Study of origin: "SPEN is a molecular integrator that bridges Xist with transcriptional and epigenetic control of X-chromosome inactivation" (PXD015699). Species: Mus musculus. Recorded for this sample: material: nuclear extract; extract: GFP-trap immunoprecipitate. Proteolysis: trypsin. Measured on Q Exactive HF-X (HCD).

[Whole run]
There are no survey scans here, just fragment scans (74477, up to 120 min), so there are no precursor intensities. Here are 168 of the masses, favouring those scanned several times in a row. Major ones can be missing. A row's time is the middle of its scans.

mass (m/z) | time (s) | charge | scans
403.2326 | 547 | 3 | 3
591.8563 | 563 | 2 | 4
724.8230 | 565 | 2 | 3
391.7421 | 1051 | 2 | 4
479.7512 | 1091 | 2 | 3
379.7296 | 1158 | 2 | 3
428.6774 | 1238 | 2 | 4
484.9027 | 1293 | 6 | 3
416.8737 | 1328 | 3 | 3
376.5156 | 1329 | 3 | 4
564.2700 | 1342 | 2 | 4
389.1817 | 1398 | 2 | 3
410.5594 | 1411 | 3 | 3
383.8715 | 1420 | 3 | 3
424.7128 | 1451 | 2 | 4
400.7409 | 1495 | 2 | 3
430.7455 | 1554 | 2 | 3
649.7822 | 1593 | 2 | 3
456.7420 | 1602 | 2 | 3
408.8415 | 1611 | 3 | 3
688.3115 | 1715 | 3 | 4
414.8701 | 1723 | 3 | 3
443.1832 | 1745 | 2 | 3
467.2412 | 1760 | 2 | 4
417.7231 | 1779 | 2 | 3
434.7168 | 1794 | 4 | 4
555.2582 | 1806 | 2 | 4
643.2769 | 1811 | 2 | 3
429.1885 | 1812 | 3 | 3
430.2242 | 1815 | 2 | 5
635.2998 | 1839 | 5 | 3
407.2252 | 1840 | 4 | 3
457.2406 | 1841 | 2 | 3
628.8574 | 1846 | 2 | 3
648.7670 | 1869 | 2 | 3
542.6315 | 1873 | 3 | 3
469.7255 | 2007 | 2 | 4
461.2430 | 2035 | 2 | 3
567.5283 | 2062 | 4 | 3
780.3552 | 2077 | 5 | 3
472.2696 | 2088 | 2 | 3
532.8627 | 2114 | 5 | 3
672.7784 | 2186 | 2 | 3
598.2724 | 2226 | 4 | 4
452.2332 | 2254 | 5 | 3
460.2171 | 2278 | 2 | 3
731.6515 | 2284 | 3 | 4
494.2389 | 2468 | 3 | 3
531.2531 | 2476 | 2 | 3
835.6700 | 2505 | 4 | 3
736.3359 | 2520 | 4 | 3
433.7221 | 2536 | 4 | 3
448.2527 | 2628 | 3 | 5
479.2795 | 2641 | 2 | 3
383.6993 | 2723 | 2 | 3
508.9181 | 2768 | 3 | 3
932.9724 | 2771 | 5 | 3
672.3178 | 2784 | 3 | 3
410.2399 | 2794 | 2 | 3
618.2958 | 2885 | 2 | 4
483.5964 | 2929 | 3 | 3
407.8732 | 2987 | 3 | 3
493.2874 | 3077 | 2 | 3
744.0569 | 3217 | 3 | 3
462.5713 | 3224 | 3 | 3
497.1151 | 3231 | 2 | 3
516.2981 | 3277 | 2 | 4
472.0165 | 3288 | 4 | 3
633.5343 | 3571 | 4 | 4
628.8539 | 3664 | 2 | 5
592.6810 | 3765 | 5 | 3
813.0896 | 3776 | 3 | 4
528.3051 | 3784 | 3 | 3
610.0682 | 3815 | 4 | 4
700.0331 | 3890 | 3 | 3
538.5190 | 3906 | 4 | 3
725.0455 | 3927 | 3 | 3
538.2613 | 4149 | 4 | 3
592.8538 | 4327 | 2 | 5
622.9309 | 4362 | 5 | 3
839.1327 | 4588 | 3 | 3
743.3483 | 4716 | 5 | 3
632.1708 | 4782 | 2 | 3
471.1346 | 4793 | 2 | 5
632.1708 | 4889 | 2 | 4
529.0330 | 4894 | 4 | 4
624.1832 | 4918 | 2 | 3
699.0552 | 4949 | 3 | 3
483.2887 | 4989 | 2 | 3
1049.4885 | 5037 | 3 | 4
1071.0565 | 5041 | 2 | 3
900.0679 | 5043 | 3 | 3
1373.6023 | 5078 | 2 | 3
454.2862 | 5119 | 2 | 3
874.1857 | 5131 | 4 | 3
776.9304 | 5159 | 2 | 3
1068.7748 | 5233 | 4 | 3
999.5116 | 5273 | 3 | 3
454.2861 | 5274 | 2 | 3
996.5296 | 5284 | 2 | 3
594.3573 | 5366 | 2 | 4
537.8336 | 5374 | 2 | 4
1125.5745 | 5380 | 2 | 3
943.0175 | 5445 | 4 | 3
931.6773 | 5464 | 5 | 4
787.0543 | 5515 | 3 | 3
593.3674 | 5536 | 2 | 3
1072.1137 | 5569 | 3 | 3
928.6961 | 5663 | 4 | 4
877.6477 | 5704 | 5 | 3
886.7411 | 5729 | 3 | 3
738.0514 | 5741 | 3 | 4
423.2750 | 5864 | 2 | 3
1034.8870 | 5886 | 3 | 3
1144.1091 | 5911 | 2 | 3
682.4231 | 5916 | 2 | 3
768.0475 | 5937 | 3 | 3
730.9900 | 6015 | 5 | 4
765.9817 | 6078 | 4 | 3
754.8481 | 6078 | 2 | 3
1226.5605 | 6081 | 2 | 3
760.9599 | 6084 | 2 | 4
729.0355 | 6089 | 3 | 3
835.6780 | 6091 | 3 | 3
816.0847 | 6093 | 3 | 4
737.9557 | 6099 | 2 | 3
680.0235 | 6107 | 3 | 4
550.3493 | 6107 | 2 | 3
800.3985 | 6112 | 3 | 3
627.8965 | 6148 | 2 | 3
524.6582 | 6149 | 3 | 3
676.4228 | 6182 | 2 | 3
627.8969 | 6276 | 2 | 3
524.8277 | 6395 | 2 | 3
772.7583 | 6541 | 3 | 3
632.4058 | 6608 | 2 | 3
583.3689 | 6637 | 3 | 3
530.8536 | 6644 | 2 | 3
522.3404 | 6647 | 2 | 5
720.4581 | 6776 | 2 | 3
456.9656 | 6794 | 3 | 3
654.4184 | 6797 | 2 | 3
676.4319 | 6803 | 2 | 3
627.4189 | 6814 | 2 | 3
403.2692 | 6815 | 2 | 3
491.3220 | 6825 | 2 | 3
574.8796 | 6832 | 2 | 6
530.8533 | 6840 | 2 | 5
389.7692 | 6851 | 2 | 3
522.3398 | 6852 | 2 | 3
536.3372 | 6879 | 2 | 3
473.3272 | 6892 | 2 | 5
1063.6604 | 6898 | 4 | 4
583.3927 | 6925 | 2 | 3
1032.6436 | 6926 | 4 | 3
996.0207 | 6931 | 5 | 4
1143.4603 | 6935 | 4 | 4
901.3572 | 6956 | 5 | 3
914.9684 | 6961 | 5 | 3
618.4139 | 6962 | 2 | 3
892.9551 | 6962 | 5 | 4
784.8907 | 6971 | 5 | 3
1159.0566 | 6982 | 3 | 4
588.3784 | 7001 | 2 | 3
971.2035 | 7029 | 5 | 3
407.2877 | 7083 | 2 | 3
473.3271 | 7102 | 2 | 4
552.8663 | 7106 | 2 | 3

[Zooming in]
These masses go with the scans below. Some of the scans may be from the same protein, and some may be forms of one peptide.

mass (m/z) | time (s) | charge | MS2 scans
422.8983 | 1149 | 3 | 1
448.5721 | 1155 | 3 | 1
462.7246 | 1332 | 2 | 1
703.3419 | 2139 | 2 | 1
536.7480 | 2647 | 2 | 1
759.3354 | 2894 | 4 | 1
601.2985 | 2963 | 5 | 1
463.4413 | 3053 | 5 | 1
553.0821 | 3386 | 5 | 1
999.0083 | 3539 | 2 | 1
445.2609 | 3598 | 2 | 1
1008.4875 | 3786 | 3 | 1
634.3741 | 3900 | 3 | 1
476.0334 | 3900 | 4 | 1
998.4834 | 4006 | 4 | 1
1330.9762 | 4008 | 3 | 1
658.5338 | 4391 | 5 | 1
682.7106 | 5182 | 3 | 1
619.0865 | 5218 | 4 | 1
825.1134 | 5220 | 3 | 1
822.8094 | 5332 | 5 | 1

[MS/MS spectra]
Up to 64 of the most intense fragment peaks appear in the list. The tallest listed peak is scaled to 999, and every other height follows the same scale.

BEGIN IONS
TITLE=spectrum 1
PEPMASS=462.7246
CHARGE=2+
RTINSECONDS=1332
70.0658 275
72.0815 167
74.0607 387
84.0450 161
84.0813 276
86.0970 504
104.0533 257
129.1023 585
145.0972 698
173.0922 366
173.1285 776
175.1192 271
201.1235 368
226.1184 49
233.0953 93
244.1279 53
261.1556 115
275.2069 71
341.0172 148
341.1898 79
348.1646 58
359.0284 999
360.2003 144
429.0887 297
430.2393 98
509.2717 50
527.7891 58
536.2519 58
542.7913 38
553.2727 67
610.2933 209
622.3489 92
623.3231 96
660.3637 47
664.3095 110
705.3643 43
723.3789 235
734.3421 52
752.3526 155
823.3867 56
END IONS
Peaks accounted for: 145.0972 [a2], 129.1023 [y1-H2O], 74.0607 [a1], 173.0922 [b2], 84.0813 [immonium K-NH3], 84.0450 [immonium E-H2O], 752.3526 [y6], 261.1556 [y2], 623.3231 [y5], 823.3867 [y7], 244.1279 [y2-NH3], 734.3421 [y6-H2O], 509.2717 [y4]
Match: TAENTFNK, 99%
From: Non-structural maintenance of chromosomes element 4 (Nsmce4a, G3XA30)

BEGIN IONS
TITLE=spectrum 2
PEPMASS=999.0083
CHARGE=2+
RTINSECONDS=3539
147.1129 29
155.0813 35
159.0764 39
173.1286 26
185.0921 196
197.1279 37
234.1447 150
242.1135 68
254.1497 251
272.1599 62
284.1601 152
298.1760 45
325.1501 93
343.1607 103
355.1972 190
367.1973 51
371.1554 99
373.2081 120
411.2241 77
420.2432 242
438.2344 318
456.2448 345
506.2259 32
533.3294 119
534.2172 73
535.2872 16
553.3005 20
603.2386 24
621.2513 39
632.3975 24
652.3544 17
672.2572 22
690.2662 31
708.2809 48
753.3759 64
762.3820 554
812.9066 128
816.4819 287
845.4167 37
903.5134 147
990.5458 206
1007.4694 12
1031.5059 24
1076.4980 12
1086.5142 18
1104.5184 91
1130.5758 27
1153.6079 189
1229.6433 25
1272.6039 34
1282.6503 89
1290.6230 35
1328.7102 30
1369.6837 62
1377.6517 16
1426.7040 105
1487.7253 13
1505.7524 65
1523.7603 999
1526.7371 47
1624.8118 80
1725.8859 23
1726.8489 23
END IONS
Peaks accounted for: 1523.7603 [y15], 762.3820 [y15++], 456.2448 [b5-H2O], 816.4819 [y8], 254.1497 [b3-H2O], 420.2432 [y4], 990.5458 [y10], 185.0921 [SP internal], 355.1972 [b4-H2O], 1153.6079 [y11], 284.1601 [PSV internal], 234.1447 [y2], 903.5134 [y9], 812.9066 [y16++], 373.2081 [b4], 533.3294 [y5], 1426.7040 [y14], 343.1607 [TPGS internal], 371.1554 [PGSE internal], 1282.6503 [y12], 1624.8118 [y16], 534.2172 [PGSEY internal], 242.1135 [PGS internal], 1505.7524 [y15-H2O], 753.3759 [y15-H2O++], 1369.6837 [y13], 272.1599 [b3], 159.0764 [b2], 621.2513 [PGSEYS internal], 155.0813 [PG internal], 147.1129 [y1], 632.3975 [y6], 553.3005 [b6-H2O], 1007.4694 [b10], 1076.4980 [b11-H2O]
Match: ASLTTPGSEYSSPSVISVSK, 99%
From: Krueppel-like factor 4 (Klf4, Q60793)

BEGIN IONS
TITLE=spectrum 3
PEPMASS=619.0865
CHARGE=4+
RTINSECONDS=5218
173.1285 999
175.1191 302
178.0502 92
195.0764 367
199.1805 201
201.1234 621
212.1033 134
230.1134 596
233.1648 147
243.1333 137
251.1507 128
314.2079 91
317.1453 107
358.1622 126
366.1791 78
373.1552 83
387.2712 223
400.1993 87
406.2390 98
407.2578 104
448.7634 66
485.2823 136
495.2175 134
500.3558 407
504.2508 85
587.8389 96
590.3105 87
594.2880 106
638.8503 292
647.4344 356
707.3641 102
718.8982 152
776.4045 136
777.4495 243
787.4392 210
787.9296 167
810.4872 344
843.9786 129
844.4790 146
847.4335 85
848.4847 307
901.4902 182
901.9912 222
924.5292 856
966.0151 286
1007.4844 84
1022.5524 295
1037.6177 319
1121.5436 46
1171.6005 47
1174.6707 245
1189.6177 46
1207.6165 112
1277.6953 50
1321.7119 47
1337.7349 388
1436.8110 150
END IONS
Peaks accounted for: 173.1285 [SL-CO internal], 924.5292 [y7], 201.1234 [SL internal], 230.1134 [b2], 500.3558 [y4], 1337.7349 [y10], 810.4872 [y6], 1037.6177 [y8], 175.1191 [y1], 1022.5524 [y16++], 966.0151 [y15++], 1174.6707 [y9], 387.2712 [y3], 901.9912 [y14++ isotope], 787.4392 [y12++], 901.4902 [y14++], 718.8982 [y11++], 1436.8110 [y11], 844.4790 [y13++ isotope], 243.1333 [LE internal], 495.2175 [EDLH internal], 212.1033 [b2-H2O], 843.9786 [y13++], 251.1507 [LH internal], 358.1622 [LED internal], 317.1453 [b3], 587.8389 [y9++], 314.2079 [SLL internal], 400.1993 [HVY internal], 366.1791 [DLH internal]
Match: TQSLLEDLHVYHINYFLVLR, 99%
From: Origin recognition complex subunit 3 (Orc3, Q9JK30)

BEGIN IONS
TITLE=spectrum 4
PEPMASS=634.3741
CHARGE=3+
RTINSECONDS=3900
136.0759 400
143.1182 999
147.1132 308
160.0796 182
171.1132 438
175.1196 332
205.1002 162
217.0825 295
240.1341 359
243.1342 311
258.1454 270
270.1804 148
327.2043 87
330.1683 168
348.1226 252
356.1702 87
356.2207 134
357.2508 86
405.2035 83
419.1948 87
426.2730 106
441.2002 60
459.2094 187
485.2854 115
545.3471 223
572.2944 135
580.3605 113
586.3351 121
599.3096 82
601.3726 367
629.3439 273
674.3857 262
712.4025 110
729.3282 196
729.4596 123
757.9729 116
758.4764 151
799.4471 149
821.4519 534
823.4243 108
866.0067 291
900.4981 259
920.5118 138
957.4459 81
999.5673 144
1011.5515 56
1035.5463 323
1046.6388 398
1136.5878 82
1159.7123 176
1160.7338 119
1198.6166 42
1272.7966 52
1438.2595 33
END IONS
Peaks accounted for: 143.1182 [a2], 171.1132 [b2], 1046.6388 [y9], 601.3726 [y5], 240.1341 [b3-H2O], 147.1132 [y1], 866.0067 [y15++], 258.1454 [b3], 459.2094 [SELE internal], 1159.7123 [y10], 330.1683 [SEL internal], 758.4764 [y13++ isotope], 356.2207 [LEL internal], 729.4596 [y6], 757.9729 [y13++], 580.3605 [y10++], 327.2043 [KPT internal], 1272.7966 [y11]
Match: AVSELELLGFIKPTKQK, 99%
From: Origin recognition complex subunit 3 (Orc3, Q9JK30)

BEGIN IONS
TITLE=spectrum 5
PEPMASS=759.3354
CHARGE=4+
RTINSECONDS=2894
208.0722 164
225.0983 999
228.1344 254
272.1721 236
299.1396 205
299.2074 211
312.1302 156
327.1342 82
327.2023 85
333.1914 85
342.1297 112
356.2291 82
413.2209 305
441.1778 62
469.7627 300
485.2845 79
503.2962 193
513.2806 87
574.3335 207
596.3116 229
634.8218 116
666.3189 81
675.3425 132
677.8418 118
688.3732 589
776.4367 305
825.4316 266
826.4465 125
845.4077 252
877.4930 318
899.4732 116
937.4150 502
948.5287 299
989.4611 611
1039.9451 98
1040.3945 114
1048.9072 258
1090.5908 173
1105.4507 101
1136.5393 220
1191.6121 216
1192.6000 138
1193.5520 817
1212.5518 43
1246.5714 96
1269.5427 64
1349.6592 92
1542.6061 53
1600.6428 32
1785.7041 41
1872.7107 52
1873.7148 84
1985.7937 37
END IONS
Peaks accounted for: 225.0983 [b2], 688.3732 [y6], 937.4150 [y25+++], 413.2209 [y7++], 469.7627 [y8++], 825.4316 [y7], 1048.9072 [b19++], 574.3335 [y5], 503.2962 [y4], 312.1302 [b3], 634.8218 [y12++], 1040.3945 [b19-NH3++], 1105.4507 [b20++], 485.2845 [y4-H2O]
Match: SHSANDSEEFFREDDSGADLHNATNLR, 90%
From: Uncharacterized protein KIAA0930 homolog (Q3UE31)

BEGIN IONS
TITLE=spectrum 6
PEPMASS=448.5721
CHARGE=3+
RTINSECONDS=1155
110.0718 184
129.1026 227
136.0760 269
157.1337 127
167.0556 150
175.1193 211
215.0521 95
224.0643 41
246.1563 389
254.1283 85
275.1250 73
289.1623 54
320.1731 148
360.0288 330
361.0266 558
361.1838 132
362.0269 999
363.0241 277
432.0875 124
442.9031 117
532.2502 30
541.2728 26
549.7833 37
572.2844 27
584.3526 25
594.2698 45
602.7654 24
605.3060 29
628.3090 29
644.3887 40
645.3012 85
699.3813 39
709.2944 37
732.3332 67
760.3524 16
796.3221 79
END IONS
Peaks accounted for: 246.1563 [y2], 175.1193 [y1], 361.1838 [y3], 157.1337 [a2], 699.3813 [b6], 549.7833 [b10++], 628.3090 [y6-NH3], 541.2728 [b10-NH3++], 584.3526 [b5]
Match: ALRDKDGQVDAR, 90%
From: Zinc finger, MYND-type containing 8 (Zmynd8, A2A482)

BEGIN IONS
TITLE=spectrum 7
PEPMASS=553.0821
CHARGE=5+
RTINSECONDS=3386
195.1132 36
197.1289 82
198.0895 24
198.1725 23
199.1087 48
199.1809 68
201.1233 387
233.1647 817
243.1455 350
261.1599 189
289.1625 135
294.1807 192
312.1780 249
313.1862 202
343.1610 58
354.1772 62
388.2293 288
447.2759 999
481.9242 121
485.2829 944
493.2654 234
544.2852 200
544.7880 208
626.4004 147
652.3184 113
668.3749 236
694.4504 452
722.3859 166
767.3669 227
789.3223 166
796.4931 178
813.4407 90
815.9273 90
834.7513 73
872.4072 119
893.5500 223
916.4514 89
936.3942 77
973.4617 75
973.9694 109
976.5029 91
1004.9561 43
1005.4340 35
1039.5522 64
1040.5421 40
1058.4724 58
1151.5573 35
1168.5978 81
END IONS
Peaks accounted for: 233.1647 [a2], 243.1455 [b2-H2O], 668.3749 [y5], 313.1862 [ALQ internal], 294.1807 [y2], 261.1599 [b2], 722.3859 [y11++], 481.9242 [y11+++], 973.9694 [y16++ isotope], 916.4514 [y15++], 1168.5978 [y9], 973.4617 [y16++], 1039.5522 [y8], 1151.5573 [y9-NH3]
Match: FLALQDKNSDADFKENEKFVQFK, 90%
From: E3 SUMO-protein ligase NSE2 (Nsmce2, Q91VT1)

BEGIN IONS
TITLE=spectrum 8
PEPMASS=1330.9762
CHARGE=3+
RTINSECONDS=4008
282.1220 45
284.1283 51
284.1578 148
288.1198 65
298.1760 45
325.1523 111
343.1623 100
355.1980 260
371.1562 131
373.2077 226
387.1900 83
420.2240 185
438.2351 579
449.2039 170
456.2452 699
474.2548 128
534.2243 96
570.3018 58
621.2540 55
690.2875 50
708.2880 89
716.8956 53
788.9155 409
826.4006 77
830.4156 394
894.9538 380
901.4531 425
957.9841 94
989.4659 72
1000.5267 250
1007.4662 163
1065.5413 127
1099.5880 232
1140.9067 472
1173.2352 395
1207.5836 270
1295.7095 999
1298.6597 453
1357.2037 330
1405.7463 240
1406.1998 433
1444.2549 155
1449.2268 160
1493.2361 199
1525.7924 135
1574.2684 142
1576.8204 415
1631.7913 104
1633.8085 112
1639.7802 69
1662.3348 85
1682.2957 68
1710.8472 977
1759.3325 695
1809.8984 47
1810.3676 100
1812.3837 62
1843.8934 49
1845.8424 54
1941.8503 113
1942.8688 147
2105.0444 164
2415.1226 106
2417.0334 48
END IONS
Compared with scan 2, this peptide measures about 1993.90 Da heavier. Recurring here: scan 2's b4 and b10. Moved by the same mass, divided by the ion's charge: that scan's y15++ to 1759.3325 (y35++ here).
Peaks accounted for: 1295.7095 [y13], 456.2452 [b5-H2O], 1759.3325 [y35++], 901.4531 [y9], 1576.8204 [y16], 788.9155 [y16++], 830.4156 [y8], 894.9538 [y18++], 1207.5836 [y24++], 355.1980 [b4-H2O], 1000.5267 [y10], 1099.5880 [y11], 373.2077 [b4], 2105.0444 [b22-H3PO4], 1007.4662 [b10], 1449.2268 [y29++], 284.1578 [PSV internal], 1574.2684 [y31++], 371.1562 [PGSE internal], 474.2548 [b5], 1065.5413 [y22-H3PO4++], 2415.1226 [b24], 343.1623 [TPGS internal], 957.9841 [y20-H3PO4++], 1662.3348 [b34-H3PO4++], 826.4006 [b9-H2O], 989.4659 [b10-H2O], 1682.2957 [y33++], 570.3018 [y6], 621.2540 [PGSEYS internal], 716.8956 [y14++], 282.1220 [GSH internal]
Match: ASLTTPGSEYSSPSVISVSKGS[Phospho]PDGSHPVVVAPYSGGPPR, 75%; else ASLTTPGSEYSSPSVISVS[Phospho]KGSPDGSHPVVVAPYSGGPPR, 10%
From: Krueppel-like factor 4 (Klf4, Q60793)

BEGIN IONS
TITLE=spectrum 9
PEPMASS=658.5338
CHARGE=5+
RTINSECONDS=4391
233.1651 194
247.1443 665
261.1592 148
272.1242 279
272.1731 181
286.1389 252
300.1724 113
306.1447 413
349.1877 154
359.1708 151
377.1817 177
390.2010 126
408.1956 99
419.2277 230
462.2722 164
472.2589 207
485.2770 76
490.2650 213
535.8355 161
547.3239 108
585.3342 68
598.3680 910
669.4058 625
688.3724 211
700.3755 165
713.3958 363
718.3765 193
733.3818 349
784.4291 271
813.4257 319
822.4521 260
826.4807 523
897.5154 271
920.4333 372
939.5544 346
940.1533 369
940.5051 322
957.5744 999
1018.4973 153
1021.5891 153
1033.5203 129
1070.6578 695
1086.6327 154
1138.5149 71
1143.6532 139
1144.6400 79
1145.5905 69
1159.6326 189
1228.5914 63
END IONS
Peaks accounted for: 733.3818 [y7], 272.1242 [b3], 822.4521 [y16++], 419.2277 [y4], 718.3765 [y20+++], 1159.6326 [y11], 700.3755 [y13-NH3++], 547.3239 [y5], 1145.5905 [y21++]
Match: GDVAEGDLIEHFSQFGAVEKAEIIADKQSGK, 90%
From: Heterogeneous nuclear ribonucleoprotein A0 (Hnrnpa0, Q9CX86)

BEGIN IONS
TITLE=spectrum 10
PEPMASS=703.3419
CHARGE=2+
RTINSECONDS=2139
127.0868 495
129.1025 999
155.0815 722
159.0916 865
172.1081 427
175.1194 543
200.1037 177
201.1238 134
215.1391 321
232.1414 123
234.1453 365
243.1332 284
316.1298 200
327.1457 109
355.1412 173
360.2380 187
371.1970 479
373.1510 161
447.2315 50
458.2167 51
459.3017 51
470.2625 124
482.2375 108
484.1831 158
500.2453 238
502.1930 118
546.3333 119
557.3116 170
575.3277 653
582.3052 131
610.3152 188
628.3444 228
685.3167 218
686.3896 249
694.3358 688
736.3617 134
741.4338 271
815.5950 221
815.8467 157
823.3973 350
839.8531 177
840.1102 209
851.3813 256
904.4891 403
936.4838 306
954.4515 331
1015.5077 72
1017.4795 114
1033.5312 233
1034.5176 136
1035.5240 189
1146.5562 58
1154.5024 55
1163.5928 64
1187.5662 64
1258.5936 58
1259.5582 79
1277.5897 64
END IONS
Peaks accounted for: 129.1025 [y1-H2O], 159.0916 [immonium W], 694.3358 [parent-H2O++], 371.1970 [y3], 904.4891 [y7], 234.1453 [y2], 741.4338 [y6], 500.2453 [y4], 1033.5312 [y8], 628.3444 [y5], 610.3152 [y9++], 355.1412 [b3-H2O], 373.1510 [b3], 484.1831 [b4-H2O], 502.1930 [b4], 1017.4795 [b8-H2O], 482.2375 [y4-H2O], 1259.5582 [b10], 1015.5077 [y8-H2O]
Match: EGWEYLKEHSK, 99%
From: MICOS complex subunit MIC13 (Micos13, Q8R404)

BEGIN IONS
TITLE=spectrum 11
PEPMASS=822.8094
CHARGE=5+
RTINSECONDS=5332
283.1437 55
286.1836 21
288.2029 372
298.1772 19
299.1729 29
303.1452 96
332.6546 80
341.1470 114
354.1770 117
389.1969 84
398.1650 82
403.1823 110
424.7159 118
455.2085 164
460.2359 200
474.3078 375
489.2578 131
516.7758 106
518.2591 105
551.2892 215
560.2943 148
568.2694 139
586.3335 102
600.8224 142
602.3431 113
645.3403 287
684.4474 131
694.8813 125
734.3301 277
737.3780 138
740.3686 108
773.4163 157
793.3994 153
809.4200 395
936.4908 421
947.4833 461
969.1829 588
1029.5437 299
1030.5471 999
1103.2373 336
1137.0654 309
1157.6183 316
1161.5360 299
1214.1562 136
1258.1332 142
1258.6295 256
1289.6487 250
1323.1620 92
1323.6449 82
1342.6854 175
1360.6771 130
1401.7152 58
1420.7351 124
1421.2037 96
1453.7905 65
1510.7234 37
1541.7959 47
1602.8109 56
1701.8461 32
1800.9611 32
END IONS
Peaks accounted for: 474.3078 [b4], 1137.0654 [y18++], 1258.6295 [y20++ isotope], 1342.6854 [y10], 1258.1332 [y20++], 684.4474 [b6], 489.2578 [y3], 602.3431 [y4], 286.1836 [b5++]
Match: KVFVPIEDYFNNEELDSEDSKLRFETYSLLWQR, 90%
From: Origin recognition complex subunit 3 (Orc3, Q9JK30)
Likely co-fragmented peptide: SLPSPSSAHLAALSVAVVELAKEQGITDDDLR/4 at m/z 823.19, with 288.2029 [y2], 298.1772 [b3], 518.2591 [y4], 734.3301 [y6], 1161.5360 [y10], 1360.6771 [y12], 1602.8109 [y14]

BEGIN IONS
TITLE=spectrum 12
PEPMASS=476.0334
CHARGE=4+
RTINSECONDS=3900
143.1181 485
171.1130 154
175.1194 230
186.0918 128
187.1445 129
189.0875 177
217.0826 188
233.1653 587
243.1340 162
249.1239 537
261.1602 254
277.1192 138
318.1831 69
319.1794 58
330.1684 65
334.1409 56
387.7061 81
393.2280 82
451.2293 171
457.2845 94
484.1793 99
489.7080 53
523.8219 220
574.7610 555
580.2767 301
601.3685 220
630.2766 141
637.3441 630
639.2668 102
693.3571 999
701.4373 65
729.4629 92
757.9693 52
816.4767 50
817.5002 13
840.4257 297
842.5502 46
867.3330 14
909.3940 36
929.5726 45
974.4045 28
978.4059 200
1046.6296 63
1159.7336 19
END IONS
The same neutral mass as scan 4, in a different charge state and at about the same time. Recurring here: scan 4's b2, y5, y6, y9 and y13++.
Peaks accounted for: 143.1181 [a2], 523.8219 [y9++], 601.3685 [y5], 171.1130 [b2], 729.4629 [y6], 1046.6296 [y9], 757.9693 [y13++], 842.5502 [y7]
Match: AVSELELLGFIKPTKQK, 99%
From: Origin recognition complex subunit 3 (Orc3, Q9JK30)

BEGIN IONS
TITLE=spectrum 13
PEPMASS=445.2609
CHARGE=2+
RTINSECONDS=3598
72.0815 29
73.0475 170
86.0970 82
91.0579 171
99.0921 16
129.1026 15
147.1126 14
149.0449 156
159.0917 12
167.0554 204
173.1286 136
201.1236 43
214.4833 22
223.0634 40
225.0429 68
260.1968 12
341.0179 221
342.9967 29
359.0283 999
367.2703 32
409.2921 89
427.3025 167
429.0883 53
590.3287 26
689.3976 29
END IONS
Peaks accounted for: 173.1286 [a2], 86.0970 [immonium L/I], 201.1236 [b2], 72.0815 [immonium V], 689.3976 [y6], 590.3287 [y5], 129.1026 [y1-H2O], 147.1126 [y1], 260.1968 [y2], 159.0917 [immonium W]
Match: SLVGSWLK, 90%
From: Uncharacterized protein KIAA0930 homolog (Q3UE31)

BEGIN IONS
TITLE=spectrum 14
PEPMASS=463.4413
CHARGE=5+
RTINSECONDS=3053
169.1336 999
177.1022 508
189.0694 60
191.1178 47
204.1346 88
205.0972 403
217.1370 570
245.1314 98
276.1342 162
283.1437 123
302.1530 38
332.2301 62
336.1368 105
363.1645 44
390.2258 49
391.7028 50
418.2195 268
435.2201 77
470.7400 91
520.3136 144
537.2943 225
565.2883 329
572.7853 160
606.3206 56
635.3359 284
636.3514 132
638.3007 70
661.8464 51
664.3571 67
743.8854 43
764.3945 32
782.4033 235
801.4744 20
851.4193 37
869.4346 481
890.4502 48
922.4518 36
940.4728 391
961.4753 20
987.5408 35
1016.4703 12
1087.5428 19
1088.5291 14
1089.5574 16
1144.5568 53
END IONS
Peaks accounted for: 565.2883 [b5], 418.2195 [b4], 537.2943 [a5], 283.1437 [b5++], 664.3571 [b6], 606.3206 [y12++], 661.8464 [y13-NH3++], 390.2258 [a4], 743.8854 [y14++], 987.5408 [y10], 801.4744 [y8]
Match: RGFGFVYFQSHDAADKAAVVK, 90%
From: Heterogeneous nuclear ribonucleoprotein A0 (Hnrnpa0, Q9CX86)
Likely co-fragmented peptide: LMGFASFDSTKGK/3 at m/z 463.57, with 204.1346 [y2], 245.1314 [b2], 302.1530 [b3], 332.2301 [y3], 635.3359 [y6], 782.4033 [y7], 869.4346 [y8], 940.4728 [y9], 1087.5428 [y10], 1144.5568 [y11]

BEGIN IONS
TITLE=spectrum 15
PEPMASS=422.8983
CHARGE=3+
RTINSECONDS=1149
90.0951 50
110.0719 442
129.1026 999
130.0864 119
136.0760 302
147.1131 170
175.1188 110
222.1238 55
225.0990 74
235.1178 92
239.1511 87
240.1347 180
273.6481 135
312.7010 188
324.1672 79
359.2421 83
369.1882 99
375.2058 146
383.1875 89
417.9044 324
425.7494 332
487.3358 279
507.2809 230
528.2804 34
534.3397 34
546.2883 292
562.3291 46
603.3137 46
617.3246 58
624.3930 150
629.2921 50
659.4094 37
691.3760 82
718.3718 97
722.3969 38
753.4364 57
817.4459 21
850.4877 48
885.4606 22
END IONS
Peaks accounted for: 129.1026 [y1-H2O], 110.0719 [immonium H], 546.2883 [y6], 147.1131 [y1], 273.6481 [y6++], 130.0864 [y1-NH3], 718.3718 [y8], 617.3246 [y7], 528.2804 [y6-H2O], 817.4459 [y9]
Match: KSPHVTAPGSASK, 90%
From: Nucleolar and spindle-associated protein 1 (Nusap1, Q9ERH4)

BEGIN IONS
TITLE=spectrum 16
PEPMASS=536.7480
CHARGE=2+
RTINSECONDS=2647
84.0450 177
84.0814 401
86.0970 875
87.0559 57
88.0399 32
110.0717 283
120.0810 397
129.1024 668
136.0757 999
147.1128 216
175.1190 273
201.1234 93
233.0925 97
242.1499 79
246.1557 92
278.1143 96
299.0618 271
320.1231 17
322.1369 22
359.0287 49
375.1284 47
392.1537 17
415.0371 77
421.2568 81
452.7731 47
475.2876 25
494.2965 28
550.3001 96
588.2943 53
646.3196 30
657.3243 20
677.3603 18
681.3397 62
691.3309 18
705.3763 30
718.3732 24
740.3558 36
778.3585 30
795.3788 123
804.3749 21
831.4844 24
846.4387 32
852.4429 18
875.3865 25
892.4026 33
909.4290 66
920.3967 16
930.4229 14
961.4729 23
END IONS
Peaks accounted for: 136.0757 [immonium Y], 120.0810 [immonium F], 175.1190 [y1], 84.0450 [immonium E-H2O], 795.3788 [y6], 550.3001 [y4], 278.1143 [b2], 421.2568 [y3], 909.4290 [y7], 681.3397 [y5], 87.0559 [immonium N], 375.1284 [b3-NH3], 892.4026 [y7-NH3], 778.3585 [y6-NH3], 392.1537 [b3]
Match: YNNMEFVR, 99%
From: Uncharacterized protein KIAA0930 homolog (Q3UE31)

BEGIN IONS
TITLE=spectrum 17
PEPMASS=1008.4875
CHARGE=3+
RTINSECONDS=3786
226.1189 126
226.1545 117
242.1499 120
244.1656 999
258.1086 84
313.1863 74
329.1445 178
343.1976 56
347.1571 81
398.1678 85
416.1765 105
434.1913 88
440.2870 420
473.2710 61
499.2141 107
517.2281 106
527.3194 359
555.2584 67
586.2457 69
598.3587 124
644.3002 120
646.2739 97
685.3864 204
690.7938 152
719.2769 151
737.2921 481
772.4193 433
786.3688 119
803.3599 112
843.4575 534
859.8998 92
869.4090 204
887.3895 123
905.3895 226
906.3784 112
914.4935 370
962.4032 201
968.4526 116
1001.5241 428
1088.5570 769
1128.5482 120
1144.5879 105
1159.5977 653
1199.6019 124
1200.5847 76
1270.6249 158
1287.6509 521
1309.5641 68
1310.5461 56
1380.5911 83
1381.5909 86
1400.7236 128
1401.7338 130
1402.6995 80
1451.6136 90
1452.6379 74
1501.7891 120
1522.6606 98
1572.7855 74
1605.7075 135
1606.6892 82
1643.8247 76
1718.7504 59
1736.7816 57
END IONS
Peaks accounted for: 244.1656 [y2], 1088.5570 [y12], 1159.5977 [y13], 843.4575 [y9], 1287.6509 [y14], 737.2921 [b8], 772.4193 [y8], 1001.5241 [y11], 440.2870 [y4], 914.4935 [y10], 527.3194 [y5], 905.3895 [b10], 685.3864 [y7], 962.4032 [b11], 329.1445 [b4-H2O], 1270.6249 [y14-NH3], 719.2769 [b8-H2O], 1605.7075 [b18-H2O], 1401.7338 [y15 isotope], 1400.7236 [y15], 226.1189 [PAG internal], 598.3587 [y6], 1501.7891 [y16], 242.1499 [LQ internal], 226.1545 [y2-H2O], 517.2281 [b6-H2O], 416.1765 [b5-H2O], 1522.6606 [b17], 1451.6136 [b16], 434.1913 [b5], 1381.5909 [b15 isotope], 258.1086 [b3-H2O], 1380.5911 [b15], 347.1571 [b4], 313.1863 [LQA internal], 1309.5641 [b14], 1736.7816 [b19], 343.1976 [y7++]
Match: TSSASTSDPAGPSYAAATLQASSAASSASPVPK, 99%
From: DNA repair protein XRCC1 (Xrcc1, Q60596)

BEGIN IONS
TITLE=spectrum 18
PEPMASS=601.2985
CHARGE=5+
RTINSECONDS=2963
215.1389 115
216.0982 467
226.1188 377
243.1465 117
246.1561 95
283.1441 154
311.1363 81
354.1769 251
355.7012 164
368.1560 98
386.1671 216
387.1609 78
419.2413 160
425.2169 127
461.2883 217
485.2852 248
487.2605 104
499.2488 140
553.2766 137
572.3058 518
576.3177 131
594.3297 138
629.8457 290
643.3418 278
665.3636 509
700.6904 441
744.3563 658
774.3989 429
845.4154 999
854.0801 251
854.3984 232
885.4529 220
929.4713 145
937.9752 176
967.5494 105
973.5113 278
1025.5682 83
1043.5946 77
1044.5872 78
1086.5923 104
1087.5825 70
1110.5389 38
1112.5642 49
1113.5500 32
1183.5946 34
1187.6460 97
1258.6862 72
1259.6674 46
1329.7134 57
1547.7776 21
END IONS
Peaks accounted for: 845.4154 [y7], 665.3636 [y12++], 216.0982 [b2], 700.6904 [y19+++], 774.3989 [y14++], 226.1188 [PQ internal], 629.8457 [y11++], 973.5113 [y8], 354.1769 [PQQ internal], 461.2883 [y3], 386.1671 [b4-H2O], 937.9752 [y17++], 929.4713 [y17-NH3++], 499.2488 [b5-H2O], 594.3297 [y10++], 553.2766 [PQQAQ internal], 576.3177 [y4], 425.2169 [PQQA internal], 215.1389 [TI internal], 487.2605 [y8++], 1086.5923 [y9], 1187.6460 [y10], 387.1609 [NNGT internal], 1258.6862 [y11], 1329.7134 [y12], 1547.7776 [y14]
Match: NTSTINNGTPQQAQSMAATIKPGDDWKK, 90%
From: Probable ATP-dependent RNA helicase DDX6 (Ddx6, P54823)

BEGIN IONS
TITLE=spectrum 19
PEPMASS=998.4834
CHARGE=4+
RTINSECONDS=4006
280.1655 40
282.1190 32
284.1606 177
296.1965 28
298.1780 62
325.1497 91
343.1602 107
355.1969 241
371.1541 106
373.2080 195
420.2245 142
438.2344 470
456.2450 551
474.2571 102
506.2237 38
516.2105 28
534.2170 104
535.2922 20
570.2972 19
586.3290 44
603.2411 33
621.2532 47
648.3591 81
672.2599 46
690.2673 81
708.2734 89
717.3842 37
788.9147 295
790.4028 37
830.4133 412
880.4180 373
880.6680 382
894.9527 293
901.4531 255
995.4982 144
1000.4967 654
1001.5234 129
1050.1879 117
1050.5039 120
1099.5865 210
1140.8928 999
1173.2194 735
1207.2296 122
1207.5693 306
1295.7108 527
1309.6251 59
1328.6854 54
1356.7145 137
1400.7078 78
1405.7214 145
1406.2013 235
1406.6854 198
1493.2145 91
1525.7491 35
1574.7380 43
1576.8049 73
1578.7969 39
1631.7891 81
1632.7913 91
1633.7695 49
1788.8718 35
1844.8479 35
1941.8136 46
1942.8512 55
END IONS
Peaks accounted for: 1140.8928 [y34+++], 1173.2194 [y35+++], 456.2450 [b5-H2O], 1295.7108 [y13], 830.4133 [y8], 1207.5693 [y24++], 788.9147 [y16++], 894.9527 [y18++], 901.4531 [y9], 355.1969 [b4-H2O], 1099.5865 [y11], 373.2080 [b4], 284.1606 [PSV internal], 1405.7214 [y28++], 995.4982 [y30+++], 1356.7145 [y28-H3PO4++], 343.1602 [TPGS internal], 371.1541 [PGSE internal], 534.2170 [PGSEY internal], 474.2571 [b5], 648.3591 [y13++], 1576.8049 [y16], 621.2532 [PGSEYS internal], 1788.8718 [y18], 282.1190 [GSH internal], 296.1965 [PVV internal], 570.2972 [y6]
Match: ASLTTPGSEYSSPSVISVSKGS[Phospho]PDGSHPVVVAPYSGGPPR, 40%; else ASLTTPGSEYSSPSVISVS[Phospho]KGSPDGSHPVVVAPYSGGPPR, 15%; else ASLTTPGSEYSSPSVIS[Phospho]VSKGSPDGSHPVVVAPYSGGPPR, 10%; else ASLTTPGSEYSS[Phospho]PSVISVSKGSPDGSHPVVVAPYSGGPPR, 5%
From: Krueppel-like factor 4 (Klf4, Q60793), if the peptide is right

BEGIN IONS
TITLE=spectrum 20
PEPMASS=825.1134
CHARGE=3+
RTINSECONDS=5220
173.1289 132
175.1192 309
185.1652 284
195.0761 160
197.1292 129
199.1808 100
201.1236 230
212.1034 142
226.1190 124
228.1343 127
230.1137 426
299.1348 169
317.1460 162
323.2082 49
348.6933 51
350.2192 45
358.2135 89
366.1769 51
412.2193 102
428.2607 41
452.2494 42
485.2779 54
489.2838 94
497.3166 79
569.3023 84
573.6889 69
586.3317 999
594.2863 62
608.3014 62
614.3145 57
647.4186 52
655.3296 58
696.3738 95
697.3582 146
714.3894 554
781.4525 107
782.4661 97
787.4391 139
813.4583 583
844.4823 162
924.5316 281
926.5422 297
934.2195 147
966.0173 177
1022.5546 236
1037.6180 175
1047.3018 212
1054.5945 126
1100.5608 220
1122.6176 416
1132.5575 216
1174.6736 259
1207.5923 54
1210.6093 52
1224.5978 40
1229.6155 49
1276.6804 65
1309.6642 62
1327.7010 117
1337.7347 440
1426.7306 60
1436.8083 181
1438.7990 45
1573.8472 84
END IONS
Same neutral mass as scan 3, at another charge and at about the same time. Recurring here: that scan's y7, y8, y9, y10, y11, y12++, y15++ and y16++.
Peaks accounted for: 1337.7347 [y10], 230.1137 [b2], 1122.6176 [y18++], 175.1192 [y1], 924.5316 [y7], 1174.6736 [y9], 1022.5546 [y16++], 1436.8083 [y11], 966.0173 [y15++], 1037.6180 [y8], 299.1348 [b3-H2O], 317.1460 [b3], 212.1034 [b2-H2O], 787.4391 [y12++], 412.2193 [b4-H2O], 655.3296 [b6-NH3], 647.4186 [y5], 366.1769 [DLH internal], 350.2192 [LHV internal]
Match: TQSLLEDLHVYHINYFLVLR, 99%
From: Origin recognition complex subunit 3 (Orc3, Q9JK30)

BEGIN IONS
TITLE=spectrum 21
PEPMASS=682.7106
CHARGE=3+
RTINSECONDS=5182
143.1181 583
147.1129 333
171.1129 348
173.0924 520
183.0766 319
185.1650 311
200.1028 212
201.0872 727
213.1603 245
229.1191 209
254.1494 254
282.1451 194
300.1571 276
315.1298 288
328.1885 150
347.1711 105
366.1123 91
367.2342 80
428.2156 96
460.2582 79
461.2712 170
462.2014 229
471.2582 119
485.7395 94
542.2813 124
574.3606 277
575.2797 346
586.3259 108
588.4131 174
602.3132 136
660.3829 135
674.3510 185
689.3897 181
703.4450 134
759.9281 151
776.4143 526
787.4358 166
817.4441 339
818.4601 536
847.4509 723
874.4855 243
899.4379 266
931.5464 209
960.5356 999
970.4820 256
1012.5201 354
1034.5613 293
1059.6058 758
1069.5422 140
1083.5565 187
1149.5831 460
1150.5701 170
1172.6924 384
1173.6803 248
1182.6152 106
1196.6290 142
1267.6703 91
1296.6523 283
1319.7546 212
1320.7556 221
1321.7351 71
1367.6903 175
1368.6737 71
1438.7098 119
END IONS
Peaks accounted for: 960.5356 [y9], 1059.6058 [y10], 201.0872 [b2], 847.4509 [y8], 143.1181 [AV-CO internal], 776.4143 [y7], 173.0924 [a2], 1172.6924 [y11], 171.1129 [AV internal], 817.4441 [y15++], 147.1129 [y1], 183.0766 [b2-H2O], 185.1650 [VL-CO internal], 315.1298 [DAQ internal], 574.3606 [y5], 300.1571 [b3], 970.4820 [b9-NH3], 213.1603 [VL internal], 462.2014 [DAQF internal], 1320.7556 [y12 isotope], 200.1028 [AQ internal], 1319.7546 [y12], 229.1191 [LD internal], 282.1451 [b3-H2O], 689.3897 [y6], 461.2712 [y4], 759.9281 [y14++], 328.1885 [VLD internal], 1069.5422 [b10-NH3], 660.3829 [y12++], 347.1711 [AQF internal], 428.2156 [LDAQ internal], 460.2582 [AQFL internal]
Match: EAVLDAQFLVLASDLGKEK, 99%
From: Non-structural maintenance of chromosomes element 4 (Nsmce4a, G3XA30)

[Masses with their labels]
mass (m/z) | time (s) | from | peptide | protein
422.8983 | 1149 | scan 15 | KSPHVTAPGSASK | Nusap1
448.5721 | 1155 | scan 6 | ALRDKDGQVDAR | Zmynd8
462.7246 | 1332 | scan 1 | TAENTFNK | Nsmce4a
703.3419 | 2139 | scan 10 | EGWEYLKEHSK | Micos13
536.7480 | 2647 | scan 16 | YNNMEFVR | Uncharacterized protein KIAA0930 homolog (Q3UE31)
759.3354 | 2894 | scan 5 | SHSANDSEEFFREDDSGADLHNATNLR | Uncharacterized protein KIAA0930 homolog (Q3UE31)
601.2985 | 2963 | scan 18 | NTSTINNGTPQQAQSMAATIKPGDDWKK | Ddx6
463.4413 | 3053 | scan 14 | RGFGFVYFQSHDAADKAAVVK | Hnrnpa0
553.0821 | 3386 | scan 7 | FLALQDKNSDADFKENEKFVQFK | Nsmce2
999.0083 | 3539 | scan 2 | ASLTTPGSEYSSPSVISVSK | Klf4
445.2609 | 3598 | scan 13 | SLVGSWLK | Uncharacterized protein KIAA0930 homolog (Q3UE31)
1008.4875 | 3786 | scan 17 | TSSASTSDPAGPSYAAATLQASSAASSASPVPK | Xrcc1
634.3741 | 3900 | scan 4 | AVSELELLGFIKPTKQK | Orc3
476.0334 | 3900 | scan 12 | AVSELELLGFIKPTKQK | Orc3
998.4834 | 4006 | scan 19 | ASLTTPGSEYSSPSVISVSKGS[Phospho]PDGSHPVVVAPYSGGPPR (only a guess) | Klf4, if the peptide is right
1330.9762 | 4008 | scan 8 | ASLTTPGSEYSSPSVISVSKGS[Phospho]PDGSHPVVVAPYSGGPPR (site uncertain) | Klf4
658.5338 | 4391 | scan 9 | GDVAEGDLIEHFSQFGAVEKAEIIADKQSGK | Hnrnpa0
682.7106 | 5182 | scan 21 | EAVLDAQFLVLASDLGKEK | Nsmce4a
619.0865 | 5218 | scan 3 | TQSLLEDLHVYHINYFLVLR | Orc3
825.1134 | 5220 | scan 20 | TQSLLEDLHVYHINYFLVLR | Orc3
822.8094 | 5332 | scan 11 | KVFVPIEDYFNNEELDSEDSKLRFETYSLLWQR | Orc3

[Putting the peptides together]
- Scans 1 and 21: 2 peptides of Non-structural maintenance of chromosomes element 4 (Nsmce4a, G3XA30). These scans cover residues 126-144 and 201-208 of its 381 residues.
- Scans 2 and 8: 2 peptides of Krueppel-like factor 4 (Klf4, Q60793). These scans cover residues 230-269 of its 483 residues. Scan 19 may belong here too.
- Scans 3, 4, 11, 12 and 20: 3 peptides of Origin recognition complex subunit 3 (Orc3, Q9JK30). These scans cover residues 28-60, 404-423 and 687-703 of its 715 residues.
- Scans 5, 13 and 16: 3 peptides of Uncharacterized protein KIAA0930 homolog (Q3UE31). These scans cover residues 238-245, 322-348 and 358-365 of its 404 residues.
- Scans 9 and 14: 2 peptides of Heterogeneous nuclear ribonucleoprotein A0 (Hnrnpa0, Q9CX86). These scans cover residues 107-137 and 139-159 of its 305 residues.